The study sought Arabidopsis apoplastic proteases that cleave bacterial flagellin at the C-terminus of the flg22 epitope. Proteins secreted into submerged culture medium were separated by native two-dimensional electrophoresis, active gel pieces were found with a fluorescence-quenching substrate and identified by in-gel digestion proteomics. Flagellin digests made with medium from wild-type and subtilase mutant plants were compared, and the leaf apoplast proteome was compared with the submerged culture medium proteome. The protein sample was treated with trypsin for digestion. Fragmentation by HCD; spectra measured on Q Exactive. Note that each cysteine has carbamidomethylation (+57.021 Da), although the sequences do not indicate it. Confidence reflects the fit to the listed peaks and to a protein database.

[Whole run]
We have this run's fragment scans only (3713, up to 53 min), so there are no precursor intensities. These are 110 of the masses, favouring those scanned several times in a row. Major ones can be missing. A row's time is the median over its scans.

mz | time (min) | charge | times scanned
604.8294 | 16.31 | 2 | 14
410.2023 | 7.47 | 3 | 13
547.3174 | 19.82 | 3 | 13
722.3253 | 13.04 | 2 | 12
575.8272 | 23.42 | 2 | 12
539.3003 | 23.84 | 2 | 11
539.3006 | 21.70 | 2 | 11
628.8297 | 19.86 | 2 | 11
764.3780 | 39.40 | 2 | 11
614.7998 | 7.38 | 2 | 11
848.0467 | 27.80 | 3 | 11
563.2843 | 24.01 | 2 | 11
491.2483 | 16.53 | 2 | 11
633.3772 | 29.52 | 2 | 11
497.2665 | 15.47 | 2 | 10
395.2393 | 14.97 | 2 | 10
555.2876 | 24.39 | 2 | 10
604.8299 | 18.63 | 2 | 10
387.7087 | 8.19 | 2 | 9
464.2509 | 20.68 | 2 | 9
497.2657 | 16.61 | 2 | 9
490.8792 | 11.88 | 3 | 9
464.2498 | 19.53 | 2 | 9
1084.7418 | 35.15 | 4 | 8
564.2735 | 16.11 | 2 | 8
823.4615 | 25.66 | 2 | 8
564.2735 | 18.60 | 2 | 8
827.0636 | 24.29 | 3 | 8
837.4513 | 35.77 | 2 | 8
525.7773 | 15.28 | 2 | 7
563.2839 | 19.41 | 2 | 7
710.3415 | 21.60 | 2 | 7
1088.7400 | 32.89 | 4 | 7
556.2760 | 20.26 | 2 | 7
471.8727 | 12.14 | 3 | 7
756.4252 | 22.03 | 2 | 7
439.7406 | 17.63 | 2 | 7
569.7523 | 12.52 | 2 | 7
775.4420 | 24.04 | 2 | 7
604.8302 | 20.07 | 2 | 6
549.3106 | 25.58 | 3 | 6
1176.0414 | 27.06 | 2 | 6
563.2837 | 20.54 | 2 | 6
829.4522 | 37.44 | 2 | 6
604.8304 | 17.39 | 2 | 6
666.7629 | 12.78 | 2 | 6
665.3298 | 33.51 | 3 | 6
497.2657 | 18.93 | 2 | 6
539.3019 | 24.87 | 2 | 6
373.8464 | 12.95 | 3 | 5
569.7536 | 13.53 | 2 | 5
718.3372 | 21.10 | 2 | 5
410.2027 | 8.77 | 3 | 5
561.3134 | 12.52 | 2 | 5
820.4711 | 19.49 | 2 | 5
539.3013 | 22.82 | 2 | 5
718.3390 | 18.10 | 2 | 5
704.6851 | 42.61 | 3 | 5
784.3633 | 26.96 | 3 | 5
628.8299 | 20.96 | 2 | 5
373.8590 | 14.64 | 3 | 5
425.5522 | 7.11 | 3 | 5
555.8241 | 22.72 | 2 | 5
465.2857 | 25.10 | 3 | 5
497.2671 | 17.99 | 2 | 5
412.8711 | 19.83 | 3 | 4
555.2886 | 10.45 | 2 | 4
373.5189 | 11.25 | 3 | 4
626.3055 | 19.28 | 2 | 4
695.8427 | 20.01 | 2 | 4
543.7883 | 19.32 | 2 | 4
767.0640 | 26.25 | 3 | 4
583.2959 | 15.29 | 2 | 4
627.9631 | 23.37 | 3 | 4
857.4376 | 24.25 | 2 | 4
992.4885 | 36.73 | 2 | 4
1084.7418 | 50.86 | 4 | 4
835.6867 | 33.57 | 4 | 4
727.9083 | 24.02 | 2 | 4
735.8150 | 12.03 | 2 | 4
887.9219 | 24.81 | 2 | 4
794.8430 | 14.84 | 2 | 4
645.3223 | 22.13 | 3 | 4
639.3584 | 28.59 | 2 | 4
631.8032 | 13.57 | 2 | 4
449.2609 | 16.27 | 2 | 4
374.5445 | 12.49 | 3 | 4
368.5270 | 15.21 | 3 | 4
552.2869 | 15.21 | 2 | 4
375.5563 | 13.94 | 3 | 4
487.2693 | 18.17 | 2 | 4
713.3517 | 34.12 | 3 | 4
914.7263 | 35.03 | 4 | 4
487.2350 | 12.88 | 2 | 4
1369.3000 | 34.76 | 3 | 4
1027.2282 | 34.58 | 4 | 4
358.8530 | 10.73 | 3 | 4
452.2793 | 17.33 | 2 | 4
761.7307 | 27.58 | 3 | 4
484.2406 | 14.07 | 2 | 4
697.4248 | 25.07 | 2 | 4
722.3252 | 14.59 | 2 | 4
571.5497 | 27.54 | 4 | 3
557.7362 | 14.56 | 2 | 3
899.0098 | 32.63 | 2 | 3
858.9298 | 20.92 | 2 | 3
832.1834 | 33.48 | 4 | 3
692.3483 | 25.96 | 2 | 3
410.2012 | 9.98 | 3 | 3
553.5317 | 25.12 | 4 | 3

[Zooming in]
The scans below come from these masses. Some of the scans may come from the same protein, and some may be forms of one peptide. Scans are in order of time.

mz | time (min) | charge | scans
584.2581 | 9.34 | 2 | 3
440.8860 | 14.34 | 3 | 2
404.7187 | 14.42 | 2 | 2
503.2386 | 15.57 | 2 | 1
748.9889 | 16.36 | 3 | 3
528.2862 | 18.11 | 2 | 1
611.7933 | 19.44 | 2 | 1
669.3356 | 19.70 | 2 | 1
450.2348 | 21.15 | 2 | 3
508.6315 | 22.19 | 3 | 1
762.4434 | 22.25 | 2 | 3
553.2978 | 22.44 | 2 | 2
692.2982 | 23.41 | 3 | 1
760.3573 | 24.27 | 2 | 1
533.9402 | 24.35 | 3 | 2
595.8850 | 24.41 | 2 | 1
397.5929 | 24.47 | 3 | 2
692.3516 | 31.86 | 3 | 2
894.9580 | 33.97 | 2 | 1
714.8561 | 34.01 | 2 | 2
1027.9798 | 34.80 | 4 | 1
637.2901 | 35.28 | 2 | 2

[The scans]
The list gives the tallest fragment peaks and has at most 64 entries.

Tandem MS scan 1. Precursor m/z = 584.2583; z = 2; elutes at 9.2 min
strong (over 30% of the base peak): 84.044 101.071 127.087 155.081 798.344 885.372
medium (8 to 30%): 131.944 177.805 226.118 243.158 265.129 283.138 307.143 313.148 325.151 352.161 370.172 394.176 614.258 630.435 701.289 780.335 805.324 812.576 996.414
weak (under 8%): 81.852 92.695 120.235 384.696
Assignment: GPQSPSGYSCK
Confidence: 99%
Source protein: Germin-like protein subfamily 3 member 3 (GER3, P94072, Arabidopsis thaliana)
Annotation: 84.04 = imm. Q-NH3 | 101.07 = imm. Q | 127.09 = a2 | 155.08 = b2 | 226.12 = int(PQ) | 265.13 = b3-H2O | 283.14 = b3 | 307.14 = y2 | 313.15 = int(PQS) | 352.16 = b4-H2O | 370.17 = b4 | 394.18 = y3 | 614.26 = y5 | 701.29 = y6 | 780.34 = y7-H2O | 798.34 = y7 | 885.37 = y8 | 996.41 = y9-NH3

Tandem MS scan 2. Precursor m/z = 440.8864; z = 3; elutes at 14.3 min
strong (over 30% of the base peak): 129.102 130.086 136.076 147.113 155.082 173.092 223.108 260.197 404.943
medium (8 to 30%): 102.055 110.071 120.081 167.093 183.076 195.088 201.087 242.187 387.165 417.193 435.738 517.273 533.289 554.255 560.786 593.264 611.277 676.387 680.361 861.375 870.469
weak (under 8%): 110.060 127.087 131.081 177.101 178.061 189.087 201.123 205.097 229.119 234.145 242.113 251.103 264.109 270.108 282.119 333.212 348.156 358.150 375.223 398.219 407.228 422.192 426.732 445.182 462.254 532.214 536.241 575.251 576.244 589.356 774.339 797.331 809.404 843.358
Assignment: EASYGHSTLDIK
Confidence: 99%
Source protein: Bifunctional purple acid phosphatase 26 (PAP26, Q949Y3, Arabidopsis thaliana)
Annotation: 102.06 = a1 | 110.07 = imm. H | 129.10 = y1-H2O | 130.09 = y1-NH3 | 136.08 = imm. Y | 147.11 = y1 | 167.09 = int(GH-CO) | 173.09 = a2 | 183.08 = b2-H2O | 189.09 = int(ST) | 195.09 = int(GH) | 201.09 = b2 | 201.12 = int(LD-CO) | 223.11 = int(SY-CO) | 229.12 = int(LD) | 242.19 = y2-H2O | 251.10 = int(SY) | 260.20 = y2 | 264.11 = int(GHS-H2O) | 270.11 = b3-H2O | 282.12 = int(GHS) | 358.15 = int(YGH) | 375.22 = y3 | 398.22 = y7-H2O²⁺ | 407.23 = y7²⁺ | 426.73 = y8-H2O²⁺ | 435.74 = y8²⁺ | 445.18 = int(SYGH) | 517.27 = y9²⁺ | 560.79 = y10²⁺ | 589.36 = y5 | 676.39 = y6 | 870.47 = y8

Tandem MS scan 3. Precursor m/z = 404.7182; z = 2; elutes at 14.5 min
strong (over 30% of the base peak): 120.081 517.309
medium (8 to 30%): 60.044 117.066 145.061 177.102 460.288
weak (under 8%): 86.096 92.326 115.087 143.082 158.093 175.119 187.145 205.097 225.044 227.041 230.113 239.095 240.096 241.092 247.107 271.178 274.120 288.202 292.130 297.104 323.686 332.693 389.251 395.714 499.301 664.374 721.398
Assignment: SGFGATIR
Confidence: 99%
Source protein: Endochitinase CHI (CHI, O24603, Arabidopsis thaliana)
Annotation: 60.04 = a1 | 86.10 = imm. L/I | 117.07 = a2 | 120.08 = imm. F | 145.06 = b2 | 158.09 = y1-NH3 | 175.12 = y1 | 177.10 = int(GF-CO) | 205.10 = int(GF) | 230.11 = int(GAT) | 271.18 = y2-NH3 | 274.12 = b3-H2O | 288.20 = y2 | 292.13 = b3 | 323.69 = y6-H2O²⁺ | 332.69 = y6²⁺ | 389.25 = y3 | 395.71 = precursor-H2O²⁺ | 460.29 = y4 | 499.30 = y5-H2O | 517.31 = y5 | 664.37 = y6 | 721.40 = y7

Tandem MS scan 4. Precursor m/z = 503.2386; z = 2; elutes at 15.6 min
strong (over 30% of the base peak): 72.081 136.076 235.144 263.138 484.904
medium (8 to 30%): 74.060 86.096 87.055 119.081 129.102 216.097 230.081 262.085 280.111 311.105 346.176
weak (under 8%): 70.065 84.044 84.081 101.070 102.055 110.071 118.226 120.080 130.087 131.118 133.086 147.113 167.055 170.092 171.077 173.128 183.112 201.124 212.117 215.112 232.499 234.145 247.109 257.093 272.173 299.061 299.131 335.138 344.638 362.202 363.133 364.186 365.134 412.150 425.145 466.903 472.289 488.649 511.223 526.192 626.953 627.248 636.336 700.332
Assignment: LSYM(ox)FSNK
Confidence: 30%
Source protein: Mutator-like transposase (At2g12720, Q9SHU0, Arabidopsis thaliana), if the peptide is right
Annotation: 84.08 = imm. K-NH3 | 86.10 = imm. L/I | 87.06 = imm. N | 120.08 = imm. F | 129.10 = y1-H2O | 130.09 = y1-NH3 | 136.08 = imm. Y | 147.11 = y1 | 173.13 = a2 | 183.11 = b2-H2O | 201.12 = b2 | 346.18 = b3-H2O | 364.19 = b3 | 511.22 = b4

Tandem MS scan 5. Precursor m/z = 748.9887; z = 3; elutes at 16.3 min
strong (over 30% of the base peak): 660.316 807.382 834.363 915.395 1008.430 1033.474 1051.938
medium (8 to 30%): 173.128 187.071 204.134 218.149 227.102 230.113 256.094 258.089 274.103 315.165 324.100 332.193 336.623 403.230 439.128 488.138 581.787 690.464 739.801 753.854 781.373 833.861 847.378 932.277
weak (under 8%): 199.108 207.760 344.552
Assignment: AASGEYCDTEKPEFPCAQGK
Confidence: 99%
Source protein: Endochitinase CHI (CHI, O24603, Arabidopsis thaliana)
Annotation: 187.07 = int(GE) | 199.11 = int(PE-CO) | 204.13 = y2 | 227.10 = int(PE) | 230.11 = b3 | 256.09 = int(SGE-H2O) | 258.09 = int(PC) | 274.10 = int(SGE) | 315.17 = y3-NH3 | 324.10 = int(YC) | 332.19 = y3 | 403.23 = y4 | 439.13 = int(YCD) | 660.32 = y6 | 753.85 = y13²⁺ | 807.38 = y7 | 833.86 = y14²⁺ | 834.36 = y14²⁺ iso1 | 915.40 = y15²⁺ | 1008.43 = y17²⁺ | 1033.47 = y9 | 1051.94 = y18²⁺

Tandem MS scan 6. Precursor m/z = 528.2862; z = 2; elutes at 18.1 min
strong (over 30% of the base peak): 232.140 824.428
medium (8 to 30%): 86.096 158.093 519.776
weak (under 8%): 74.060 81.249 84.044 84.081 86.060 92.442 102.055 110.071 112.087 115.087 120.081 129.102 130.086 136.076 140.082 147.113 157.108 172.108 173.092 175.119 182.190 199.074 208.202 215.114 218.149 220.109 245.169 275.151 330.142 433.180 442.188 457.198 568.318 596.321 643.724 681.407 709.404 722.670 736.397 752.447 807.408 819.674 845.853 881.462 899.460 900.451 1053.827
Assignment: RYYLLDGR
Confidence: 99%
Source protein: Early nodulin-like protein 19 (ENODL19, Q9STZ8, Arabidopsis thaliana)
Annotation: 86.10 = imm. L/I | 112.09 = imm. R-NH3 | 136.08 = imm. Y | 157.11 = y1-H2O | 158.09 = y1-NH3 | 175.12 = y1 | 215.11 = y2-NH3 | 232.14 = y2 | 330.14 = y3-NH3 | 519.78 = precursor-NH3²⁺ | 596.32 = b4 | 681.41 = a5 | 709.40 = b5 | 736.40 = y6 | 807.41 = b6-NH3 | 824.43 = b6 | 881.46 = b7 | 899.46 = y7

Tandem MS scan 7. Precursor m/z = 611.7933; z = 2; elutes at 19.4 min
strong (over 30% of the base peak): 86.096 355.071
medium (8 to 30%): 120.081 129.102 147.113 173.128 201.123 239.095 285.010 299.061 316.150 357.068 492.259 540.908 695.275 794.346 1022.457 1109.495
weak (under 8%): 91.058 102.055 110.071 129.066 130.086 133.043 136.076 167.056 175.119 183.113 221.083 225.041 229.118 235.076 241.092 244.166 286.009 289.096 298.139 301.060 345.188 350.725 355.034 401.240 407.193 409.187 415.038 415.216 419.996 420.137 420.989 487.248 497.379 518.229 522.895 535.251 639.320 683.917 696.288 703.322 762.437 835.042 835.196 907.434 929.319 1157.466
Assignment: ISDLVCQMEK
Confidence: 99%
Source protein: Ribonuclease T2 family protein (At1g14210, F4HUG9, Arabidopsis thaliana)
Annotation: 86.10 = imm. L/I | 102.06 = imm. E | 129.10 = y1-H2O | 130.09 = y1-NH3 | 133.04 = imm. C(cam) | 147.11 = y1 | 173.13 = a2 | 183.11 = b2-H2O | 201.12 = b2 | 229.12 = int(DL) | 289.10 = int(CQ) | 298.14 = b3-H2O | 316.15 = b3 | 407.19 = y3 | 415.22 = int(SDLV) | 420.14 = int(CQM) | 518.23 = y4-NH3 | 535.25 = y4 | 695.28 = y5 | 794.35 = y6 | 907.43 = y7 | 1022.46 = y8 | 1109.50 = y9

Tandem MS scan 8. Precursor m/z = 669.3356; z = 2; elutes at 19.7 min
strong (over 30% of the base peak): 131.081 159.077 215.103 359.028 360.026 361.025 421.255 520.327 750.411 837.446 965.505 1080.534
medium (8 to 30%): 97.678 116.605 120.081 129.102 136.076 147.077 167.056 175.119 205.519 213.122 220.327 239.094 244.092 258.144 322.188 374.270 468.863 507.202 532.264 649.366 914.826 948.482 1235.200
Assignment: SAVDQSTEVVFR
Confidence: 99%
Source protein: Glycosyl hydrolase family protein (BGLC3, A0A1P8B9U3, Arabidopsis thaliana)
Annotation: 120.08 = imm. F | 131.08 = a2 | 159.08 = b2 | 175.12 = y1 | 215.10 = int(VD) | 244.09 = int(DQ) | 258.14 = b3 | 322.19 = y2 | 421.26 = y3 | 520.33 = y4 | 532.26 = y9-NH3²⁺ | 649.37 = y5 | 750.41 = y6 | 837.45 = y7 | 948.48 = y8-NH3 | 965.51 = y8 | 1080.53 = y9

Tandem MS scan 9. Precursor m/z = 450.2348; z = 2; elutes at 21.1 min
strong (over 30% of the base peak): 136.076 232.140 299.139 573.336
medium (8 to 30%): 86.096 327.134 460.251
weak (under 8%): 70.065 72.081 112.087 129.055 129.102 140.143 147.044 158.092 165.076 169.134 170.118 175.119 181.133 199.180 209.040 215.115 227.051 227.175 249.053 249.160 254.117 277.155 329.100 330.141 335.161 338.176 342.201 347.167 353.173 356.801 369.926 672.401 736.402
Relative to scan 6, this peptide measures about 156.10 Da lighter. Recurring here: scan 6's y1, y2 and y6.
Assignment: YYLLDGR
Confidence: 99%
Source protein: Early nodulin-like protein 19 (ENODL19, Q9STZ8, Arabidopsis thaliana)
Annotation: 86.10 = imm. L/I | 112.09 = imm. R-NH3 | 136.08 = imm. Y | 158.09 = y1-NH3 | 175.12 = y1 | 199.18 = int(LL-CO) | 215.12 = y2-NH3 | 227.18 = int(LL) | 232.14 = y2 | 249.16 = int(YL-CO) | 277.16 = int(YL) | 299.14 = a2 | 327.13 = b2 | 330.14 = y3-NH3 | 342.20 = int(LLD) | 347.17 = y3 | 460.25 = y4 | 573.34 = y5 | 736.40 = y6

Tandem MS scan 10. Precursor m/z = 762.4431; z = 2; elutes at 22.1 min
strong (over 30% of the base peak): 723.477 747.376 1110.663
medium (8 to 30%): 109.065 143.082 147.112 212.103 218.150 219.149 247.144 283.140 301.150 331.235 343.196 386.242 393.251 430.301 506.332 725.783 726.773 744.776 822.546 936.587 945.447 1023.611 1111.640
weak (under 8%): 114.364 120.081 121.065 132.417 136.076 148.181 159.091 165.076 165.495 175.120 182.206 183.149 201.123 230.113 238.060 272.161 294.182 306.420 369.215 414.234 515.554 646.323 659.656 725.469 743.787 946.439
Assignment: AASALSSNVPPVVLAK
Confidence: 99%
Source protein: Protein disulfide isomerase-like 1-1 (PDIL1-1, Q9XI01, Arabidopsis thaliana)
Annotation: 143.08 = b2 | 147.11 = y1 | 201.12 = y2-NH3 | 212.10 = b3-H2O | 218.15 = y2 | 230.11 = b3 | 272.16 = int(SAL) | 283.14 = b4-H2O | 294.18 = int(VPP) | 301.15 = b4 | 331.24 = y3 | 343.20 = int(ASAL) | 386.24 = a5 | 393.25 = int(VPPV) | 414.23 = b5 | 430.30 = y4 | 506.33 = int(PPVVL) | 723.48 = y7 | 822.55 = y8 | 936.59 = y9 | 1023.61 = y10 | 1110.66 = y11

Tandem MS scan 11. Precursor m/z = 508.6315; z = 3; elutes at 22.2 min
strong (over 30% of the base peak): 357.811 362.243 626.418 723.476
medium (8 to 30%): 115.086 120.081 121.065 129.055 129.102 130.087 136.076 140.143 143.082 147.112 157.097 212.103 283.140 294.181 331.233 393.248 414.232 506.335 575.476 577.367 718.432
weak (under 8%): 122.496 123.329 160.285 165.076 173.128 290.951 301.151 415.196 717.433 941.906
The same neutral mass as scan 10, in a different charge state and at about the same time. The peaks in common include scan 10's b2, b4, b5, y1, y3 and y7.
Assignment: AASALSSNVPPVVLAK
Confidence: 90%
Source protein: Protein disulfide isomerase-like 1-1 (PDIL1-1, Q9XI01, Arabidopsis thaliana)
Annotation: 115.09 = a2 | 129.10 = y1-H2O | 130.09 = y1-NH3 | 143.08 = b2 | 147.11 = y1 | 212.10 = b3-H2O | 283.14 = b4-H2O | 294.18 = int(VPP) | 301.15 = b4 | 331.23 = y3 | 362.24 = y7²⁺ | 393.25 = int(VPPV) | 414.23 = b5 | 506.34 = int(PPVVL) | 577.37 = int(PPVVLA) | 626.42 = y6 | 723.48 = y7

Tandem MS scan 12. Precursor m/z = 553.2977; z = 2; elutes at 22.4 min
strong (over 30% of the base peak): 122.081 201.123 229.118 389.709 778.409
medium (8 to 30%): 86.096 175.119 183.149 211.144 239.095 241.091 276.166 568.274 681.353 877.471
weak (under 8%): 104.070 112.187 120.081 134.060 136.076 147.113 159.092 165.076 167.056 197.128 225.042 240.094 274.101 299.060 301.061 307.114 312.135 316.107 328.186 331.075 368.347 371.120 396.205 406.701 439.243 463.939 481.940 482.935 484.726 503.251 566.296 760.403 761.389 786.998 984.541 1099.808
Assignment: DIVPLYETR
Confidence: 99%
Source protein: Early nodulin-like protein 19 (ENODL19, Q9STZ8, Arabidopsis thaliana)
Annotation: 86.10 = imm. L/I | 136.08 = imm. Y | 175.12 = y1 | 183.15 = int(PL-CO) | 197.13 = int(VP) | 201.12 = a2 | 211.14 = int(PL) | 229.12 = b2 | 276.17 = y2 | 328.19 = b3 | 389.71 = y6²⁺ | 439.24 = y7²⁺ | 503.25 = int(PLYE) | 568.27 = y4 | 681.35 = y5 | 760.40 = y6-H2O | 761.39 = y6-NH3 | 778.41 = y6 | 877.47 = y7

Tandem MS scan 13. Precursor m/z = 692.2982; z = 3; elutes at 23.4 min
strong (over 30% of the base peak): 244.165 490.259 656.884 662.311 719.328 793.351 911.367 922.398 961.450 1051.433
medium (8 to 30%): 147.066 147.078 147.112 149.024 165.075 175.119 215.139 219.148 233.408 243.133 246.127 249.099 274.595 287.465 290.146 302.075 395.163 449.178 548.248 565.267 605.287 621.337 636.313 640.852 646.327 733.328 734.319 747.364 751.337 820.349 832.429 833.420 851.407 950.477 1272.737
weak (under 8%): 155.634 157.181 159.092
Assignment: QHEAVADCLEEMGDTVDR
Confidence: 99%
Source protein: Pectinesterase inhibitor 7 (PMEI7, Q9SB37, Arabidopsis thaliana)
Annotation: 175.12 = y1 | 215.14 = int(LE-CO) | 243.13 = int(LE) | 249.10 = b2-NH3 | 290.15 = y2 | 395.16 = b3 | 449.18 = b4-NH3 | 490.26 = y4 | 548.25 = b5-NH3 | 565.27 = b5 | 605.29 = y5 | 636.31 = b6 | 662.31 = y6 | 733.33 = b7-H2O | 734.32 = b7-NH3 | 751.34 = b7 | 793.35 = y7 | 911.37 = b8 | 922.40 = y8 | 1051.43 = y9

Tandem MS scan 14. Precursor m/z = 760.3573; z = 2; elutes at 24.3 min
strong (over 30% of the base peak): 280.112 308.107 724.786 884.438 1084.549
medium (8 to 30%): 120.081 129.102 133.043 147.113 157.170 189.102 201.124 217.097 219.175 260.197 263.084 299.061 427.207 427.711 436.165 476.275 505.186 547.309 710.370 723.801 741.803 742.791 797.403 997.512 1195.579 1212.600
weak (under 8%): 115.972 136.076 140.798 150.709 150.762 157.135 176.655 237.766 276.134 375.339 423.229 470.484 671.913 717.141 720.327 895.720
Assignment: CFQSLSSYASEIK
Confidence: 99%
Source protein: Pectinesterase inhibitor 7 (PMEI7, Q9SB37, Arabidopsis thaliana)
Annotation: 120.08 = imm. F | 129.10 = y1-H2O | 133.04 = a1 | 136.08 = imm. Y | 147.11 = y1 | 201.12 = int(SL) | 260.20 = y2 | 276.13 = int(FQ) | 280.11 = a2 | 308.11 = b2 | 436.17 = b3 | 476.28 = y4 | 505.19 = b4-H2O | 547.31 = y5 | 710.37 = y6 | 797.40 = y7 | 884.44 = y8 | 997.51 = y9 | 1084.55 = y10 | 1195.58 = y11-NH3 | 1212.60 = y11

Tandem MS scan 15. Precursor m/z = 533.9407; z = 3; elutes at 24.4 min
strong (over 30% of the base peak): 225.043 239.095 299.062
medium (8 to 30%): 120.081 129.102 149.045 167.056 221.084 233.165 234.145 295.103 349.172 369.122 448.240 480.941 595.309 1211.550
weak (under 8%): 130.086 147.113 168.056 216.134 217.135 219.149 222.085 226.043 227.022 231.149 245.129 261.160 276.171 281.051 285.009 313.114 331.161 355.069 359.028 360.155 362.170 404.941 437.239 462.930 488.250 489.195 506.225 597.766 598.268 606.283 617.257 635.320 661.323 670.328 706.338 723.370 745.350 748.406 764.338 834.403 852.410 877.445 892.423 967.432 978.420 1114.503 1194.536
Assignment: LFKPFDEQFVDSK
Confidence: 99%
Source protein: Protein disulfide isomerase-like 1-1 (PDIL1-1, Q9XI01, Arabidopsis thaliana)
Annotation: 120.08 = imm. F | 129.10 = y1-H2O | 130.09 = y1-NH3 | 147.11 = y1 | 216.13 = y2-H2O | 233.17 = a2 | 234.15 = y2 | 261.16 = b2 | 331.16 = y3-H2O | 349.17 = y3 | 360.16 = int(PFD) | 362.17 = int(FVD) | 448.24 = y4 | 488.25 = int(KPFD) | 489.20 = int(PFDE) | 595.31 = y5 | 597.77 = y10-NH3²⁺ | 598.27 = y10-NH3²⁺ iso1 | 606.28 = y10²⁺ | 617.26 = int(PFDEQ) | 661.32 = y11-H2O²⁺ | 670.33 = y11²⁺ | 706.34 = y6-NH3 | 723.37 = y6 | 748.41 = b6 | 834.40 = y7-H2O | 852.41 = y7 | 877.45 = b7 | 967.43 = y8 | 1114.50 = y9 | 1194.54 = y10-NH3 | 1211.55 = y10

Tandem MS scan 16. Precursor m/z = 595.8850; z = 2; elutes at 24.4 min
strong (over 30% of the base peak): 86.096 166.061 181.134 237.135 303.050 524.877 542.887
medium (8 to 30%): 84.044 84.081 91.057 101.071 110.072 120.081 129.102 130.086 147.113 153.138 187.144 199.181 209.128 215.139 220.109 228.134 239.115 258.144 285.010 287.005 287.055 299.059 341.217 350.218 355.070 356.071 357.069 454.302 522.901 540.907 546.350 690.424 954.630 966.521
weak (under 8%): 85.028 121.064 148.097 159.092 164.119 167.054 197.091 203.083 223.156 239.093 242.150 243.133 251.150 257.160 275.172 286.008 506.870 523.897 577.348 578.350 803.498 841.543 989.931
Assignment: VHLLNILIQK
Confidence: 99%
Source protein: Ribonuclease T2 family protein (At1g14210, F4HUG9, Arabidopsis thaliana)
Annotation: 84.04 = imm. Q-NH3 | 84.08 = imm. K-NH3 | 86.10 = imm. L/I | 101.07 = imm. Q | 110.07 = imm. H | 129.10 = y1-H2O | 130.09 = y1-NH3 | 147.11 = y1 | 237.14 = b2 | 257.16 = y2-H2O | 258.14 = y2-NH3 | 275.17 = y2 | 341.22 = int(LLN) | 350.22 = b3 | 454.30 = int(LLNI) | 546.35 = y9²⁺ | 577.35 = b5 | 690.42 = b6 | 803.50 = b7 | 841.54 = y7 | 954.63 = y8

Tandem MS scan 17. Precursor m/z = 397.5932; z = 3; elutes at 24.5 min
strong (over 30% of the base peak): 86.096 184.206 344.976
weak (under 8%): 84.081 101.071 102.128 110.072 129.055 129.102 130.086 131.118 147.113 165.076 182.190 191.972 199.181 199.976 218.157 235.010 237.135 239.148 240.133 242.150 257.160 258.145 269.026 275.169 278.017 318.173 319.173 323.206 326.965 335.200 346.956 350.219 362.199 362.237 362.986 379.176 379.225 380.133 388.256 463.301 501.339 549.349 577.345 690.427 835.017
Same neutral mass as scan 16, at another charge and at about the same time. The peaks in common include that scan's b2, b3, b5, b6, y1 and y2.
Assignment: VHLLNILIQK
Confidence: 99%
Source protein: Ribonuclease T2 family protein (At1g14210, F4HUG9, Arabidopsis thaliana)
Annotation: 84.08 = imm. K-NH3 | 86.10 = imm. L/I | 101.07 = imm. Q | 110.07 = imm. H | 129.10 = y1-H2O | 130.09 = y1-NH3 | 147.11 = y1 | 237.14 = b2 | 257.16 = y2-H2O | 258.15 = y2-NH3 | 275.17 = y2 | 350.22 = b3 | 388.26 = y3 | 463.30 = b4 | 501.34 = y4 | 549.35 = a5 | 577.35 = b5 | 690.43 = b6

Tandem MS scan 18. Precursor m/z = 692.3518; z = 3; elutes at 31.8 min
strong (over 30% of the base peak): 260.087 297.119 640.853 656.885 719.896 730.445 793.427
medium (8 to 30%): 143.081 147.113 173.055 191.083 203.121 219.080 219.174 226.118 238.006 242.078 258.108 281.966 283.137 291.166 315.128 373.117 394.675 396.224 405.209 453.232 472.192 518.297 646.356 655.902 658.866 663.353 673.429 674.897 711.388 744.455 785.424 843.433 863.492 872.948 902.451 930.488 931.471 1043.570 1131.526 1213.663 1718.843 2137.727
Assignment: GDSMVFPQGLLHFQLNSGK
Confidence: 99%
Source protein: Germin-like protein subfamily 3 member 3 (GER3, P94072, Arabidopsis thaliana)
Annotation: 147.11 = y1 | 173.06 = b2 | 242.08 = b3-H2O | 260.09 = b3 | 291.17 = y3 | 373.12 = b4-H2O | 396.22 = int(PQGL) | 405.21 = y4 | 472.19 = b5-H2O | 518.30 = y5 | 646.36 = y6 | 711.39 = y13-NH3²⁺ | 719.90 = y13²⁺ | 793.43 = y7 | 930.49 = y8 | 1043.57 = y9 | 1213.66 = y11

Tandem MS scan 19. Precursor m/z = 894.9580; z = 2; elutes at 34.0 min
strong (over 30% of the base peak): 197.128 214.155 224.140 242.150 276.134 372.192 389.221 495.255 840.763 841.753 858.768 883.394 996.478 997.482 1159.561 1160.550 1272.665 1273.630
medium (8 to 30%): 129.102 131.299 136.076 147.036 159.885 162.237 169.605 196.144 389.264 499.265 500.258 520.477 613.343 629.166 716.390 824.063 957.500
Assignment: QLFQIYICLDNYAK
Confidence: 90%
Source protein: Ribonuclease T2 family protein (At1g14210, F4HUG9, Arabidopsis thaliana)
Annotation: 129.10 = y1-H2O | 136.08 = imm. Y | 214.16 = a2 | 224.14 = b2-H2O | 242.15 = b2 | 276.13 = int(FQ) | 372.19 = b3-NH3 | 389.22 = b3 | 495.26 = y4 | 499.27 = b4-H2O | 500.26 = b4-NH3 | 613.34 = b5-NH3 | 883.39 = y7 | 996.48 = y8 | 997.48 = y8 iso1 | 1159.56 = y9

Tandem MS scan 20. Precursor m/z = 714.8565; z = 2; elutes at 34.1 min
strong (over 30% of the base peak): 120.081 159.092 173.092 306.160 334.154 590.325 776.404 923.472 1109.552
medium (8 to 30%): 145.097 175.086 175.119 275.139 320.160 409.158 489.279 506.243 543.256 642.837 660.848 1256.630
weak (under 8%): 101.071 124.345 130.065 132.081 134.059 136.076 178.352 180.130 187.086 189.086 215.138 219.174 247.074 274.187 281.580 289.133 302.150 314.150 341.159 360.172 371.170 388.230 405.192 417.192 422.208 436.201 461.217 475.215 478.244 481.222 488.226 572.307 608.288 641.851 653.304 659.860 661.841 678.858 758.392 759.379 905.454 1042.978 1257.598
Assignment: TAFWFWTTNVR
Confidence: 99%
Source protein: Endochitinase CHI (CHI, O24603, Arabidopsis thaliana)
Annotation: 120.08 = imm. F | 145.10 = a2 | 159.09 = imm. W | 173.09 = b2 | 175.12 = y1 | 274.19 = y2 | 302.15 = b3-H2O | 306.16 = int(FW-CO) | 320.16 = b3 | 334.15 = int(FW) | 388.23 = y3 | 405.19 = int(AFW) | 478.24 = a4 | 481.22 = int(FWF) | 488.23 = b4-H2O | 489.28 = y4 | 506.24 = b4 | 590.33 = y5 | 653.30 = b5 | 758.39 = y6-H2O | 759.38 = y6-NH3 | 776.40 = y6 | 905.45 = y7-H2O | 923.47 = y7 | 1109.55 = y8 | 1256.63 = y9

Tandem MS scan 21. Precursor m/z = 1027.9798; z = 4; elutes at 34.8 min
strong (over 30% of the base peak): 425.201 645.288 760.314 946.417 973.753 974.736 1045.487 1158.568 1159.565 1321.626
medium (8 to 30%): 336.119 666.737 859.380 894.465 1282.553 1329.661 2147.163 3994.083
Assignment: none found
Part of the spectrum fits: TIDASIHGVSGSGFTQTFEIDYQNSEYIVSVDGYYDK (4+, m/z 1027.23): 425.20 = y3 | 645.29 = y5 | 760.31 = y6 | 859.38 = y7 | 894.47 = b9 | 946.42 = y8 | 1045.49 = y9 | 1158.57 = y10 | 1321.63 = y11

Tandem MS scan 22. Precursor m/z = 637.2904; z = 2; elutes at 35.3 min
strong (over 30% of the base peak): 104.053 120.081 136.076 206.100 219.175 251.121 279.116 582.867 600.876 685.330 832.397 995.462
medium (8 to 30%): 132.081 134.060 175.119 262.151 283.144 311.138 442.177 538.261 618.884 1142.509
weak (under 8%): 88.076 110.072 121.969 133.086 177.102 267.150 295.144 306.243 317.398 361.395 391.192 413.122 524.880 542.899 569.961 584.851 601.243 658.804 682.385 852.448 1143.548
Assignment: MFYFFFESR
Confidence: 99%
Source protein: Serine carboxypeptidase-like 48 (SCPL48, Q56WF8, Arabidopsis thaliana) (or a close relative)
Annotation: 104.05 = imm. M | 120.08 = imm. F | 136.08 = imm. Y | 175.12 = y1 | 251.12 = a2 | 262.15 = y2 | 267.15 = int(FF-CO) | 279.12 = b2 | 283.14 = int(FY-CO) | 295.14 = int(FF) | 311.14 = int(FY) | 391.19 = y3 | 442.18 = b3 | 538.26 = y4 | 685.33 = y5 | 832.40 = y6 | 995.46 = y7

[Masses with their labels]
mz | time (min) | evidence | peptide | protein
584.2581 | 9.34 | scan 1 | GPQSPSGYSCK | GER3
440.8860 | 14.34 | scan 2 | EASYGHSTLDIK | PAP26
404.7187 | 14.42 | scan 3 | SGFGATIR | CHI
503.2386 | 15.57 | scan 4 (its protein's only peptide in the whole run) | LSYM(ox)FSNK (only a guess) | Mutator-like transposase (Q9SHU0), if the peptide is right (rests on one peptide)
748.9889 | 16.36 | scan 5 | AASGEYCDTEKPEFPCAQGK | CHI
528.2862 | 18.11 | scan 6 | RYYLLDGR | ENODL19
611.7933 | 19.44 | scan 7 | ISDLVCQMEK | Ribonuclease T2 family protein (F4HUG9)
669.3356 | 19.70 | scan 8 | SAVDQSTEVVFR | BGLC3
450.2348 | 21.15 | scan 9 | YYLLDGR | ENODL19
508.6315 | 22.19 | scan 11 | AASALSSNVPPVVLAK | PDIL1-1
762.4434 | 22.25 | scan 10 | AASALSSNVPPVVLAK | PDIL1-1
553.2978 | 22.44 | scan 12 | DIVPLYETR | ENODL19
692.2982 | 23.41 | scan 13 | QHEAVADCLEEMGDTVDR | PMEI7
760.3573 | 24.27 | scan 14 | CFQSLSSYASEIK | PMEI7
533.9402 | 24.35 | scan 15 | LFKPFDEQFVDSK | PDIL1-1
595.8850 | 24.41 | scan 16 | VHLLNILIQK | Ribonuclease T2 family protein (F4HUG9)
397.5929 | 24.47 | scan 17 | VHLLNILIQK | Ribonuclease T2 family protein (F4HUG9)
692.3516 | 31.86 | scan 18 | GDSMVFPQGLLHFQLNSGK | GER3
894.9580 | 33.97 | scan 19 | QLFQIYICLDNYAK | Ribonuclease T2 family protein (F4HUG9)
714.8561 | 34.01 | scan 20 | TAFWFWTTNVR | CHI
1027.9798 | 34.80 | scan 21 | unknown | -
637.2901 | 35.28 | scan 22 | MFYFFFESR | SCPL48 (or a close relative)

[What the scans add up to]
- Scans 1 and 18: 2 peptides of Germin-like protein subfamily 3 member 3 (GER3, P94072, Arabidopsis thaliana). These scans cover residues 32-42 and 138-156 of its 211 residues.
- Scans 3, 5 and 20: 3 peptides of Endochitinase CHI (CHI, O24603, Arabidopsis thaliana). These scans cover residues 152-171, 215-225 and 230-237 of its 277 residues.
- Scans 6, 9 and 12: 3 peptides of Early nodulin-like protein 19 (ENODL19, Q9STZ8, Arabidopsis thaliana). These scans cover residues 96-112 of its 141 residues.
- Scans 7, 16, 17 and 19: 3 peptides of Ribonuclease T2 family protein (At1g14210, F4HUG9, Arabidopsis thaliana). These scans cover residues 87-96, 145-154 and 193-206 of its 247 residues.
- Scans 10, 11 and 15: 2 peptides of Protein disulfide isomerase-like 1-1 (PDIL1-1, Q9XI01, Arabidopsis thaliana). These scans cover residues 72-87 and 215-227 of its 501 residues.
- Scans 13 and 14: 2 peptides of Pectinesterase inhibitor 7 (PMEI7, Q9SB37, Arabidopsis thaliana). These scans cover residues 51-63 and 101-118 of its 201 residues.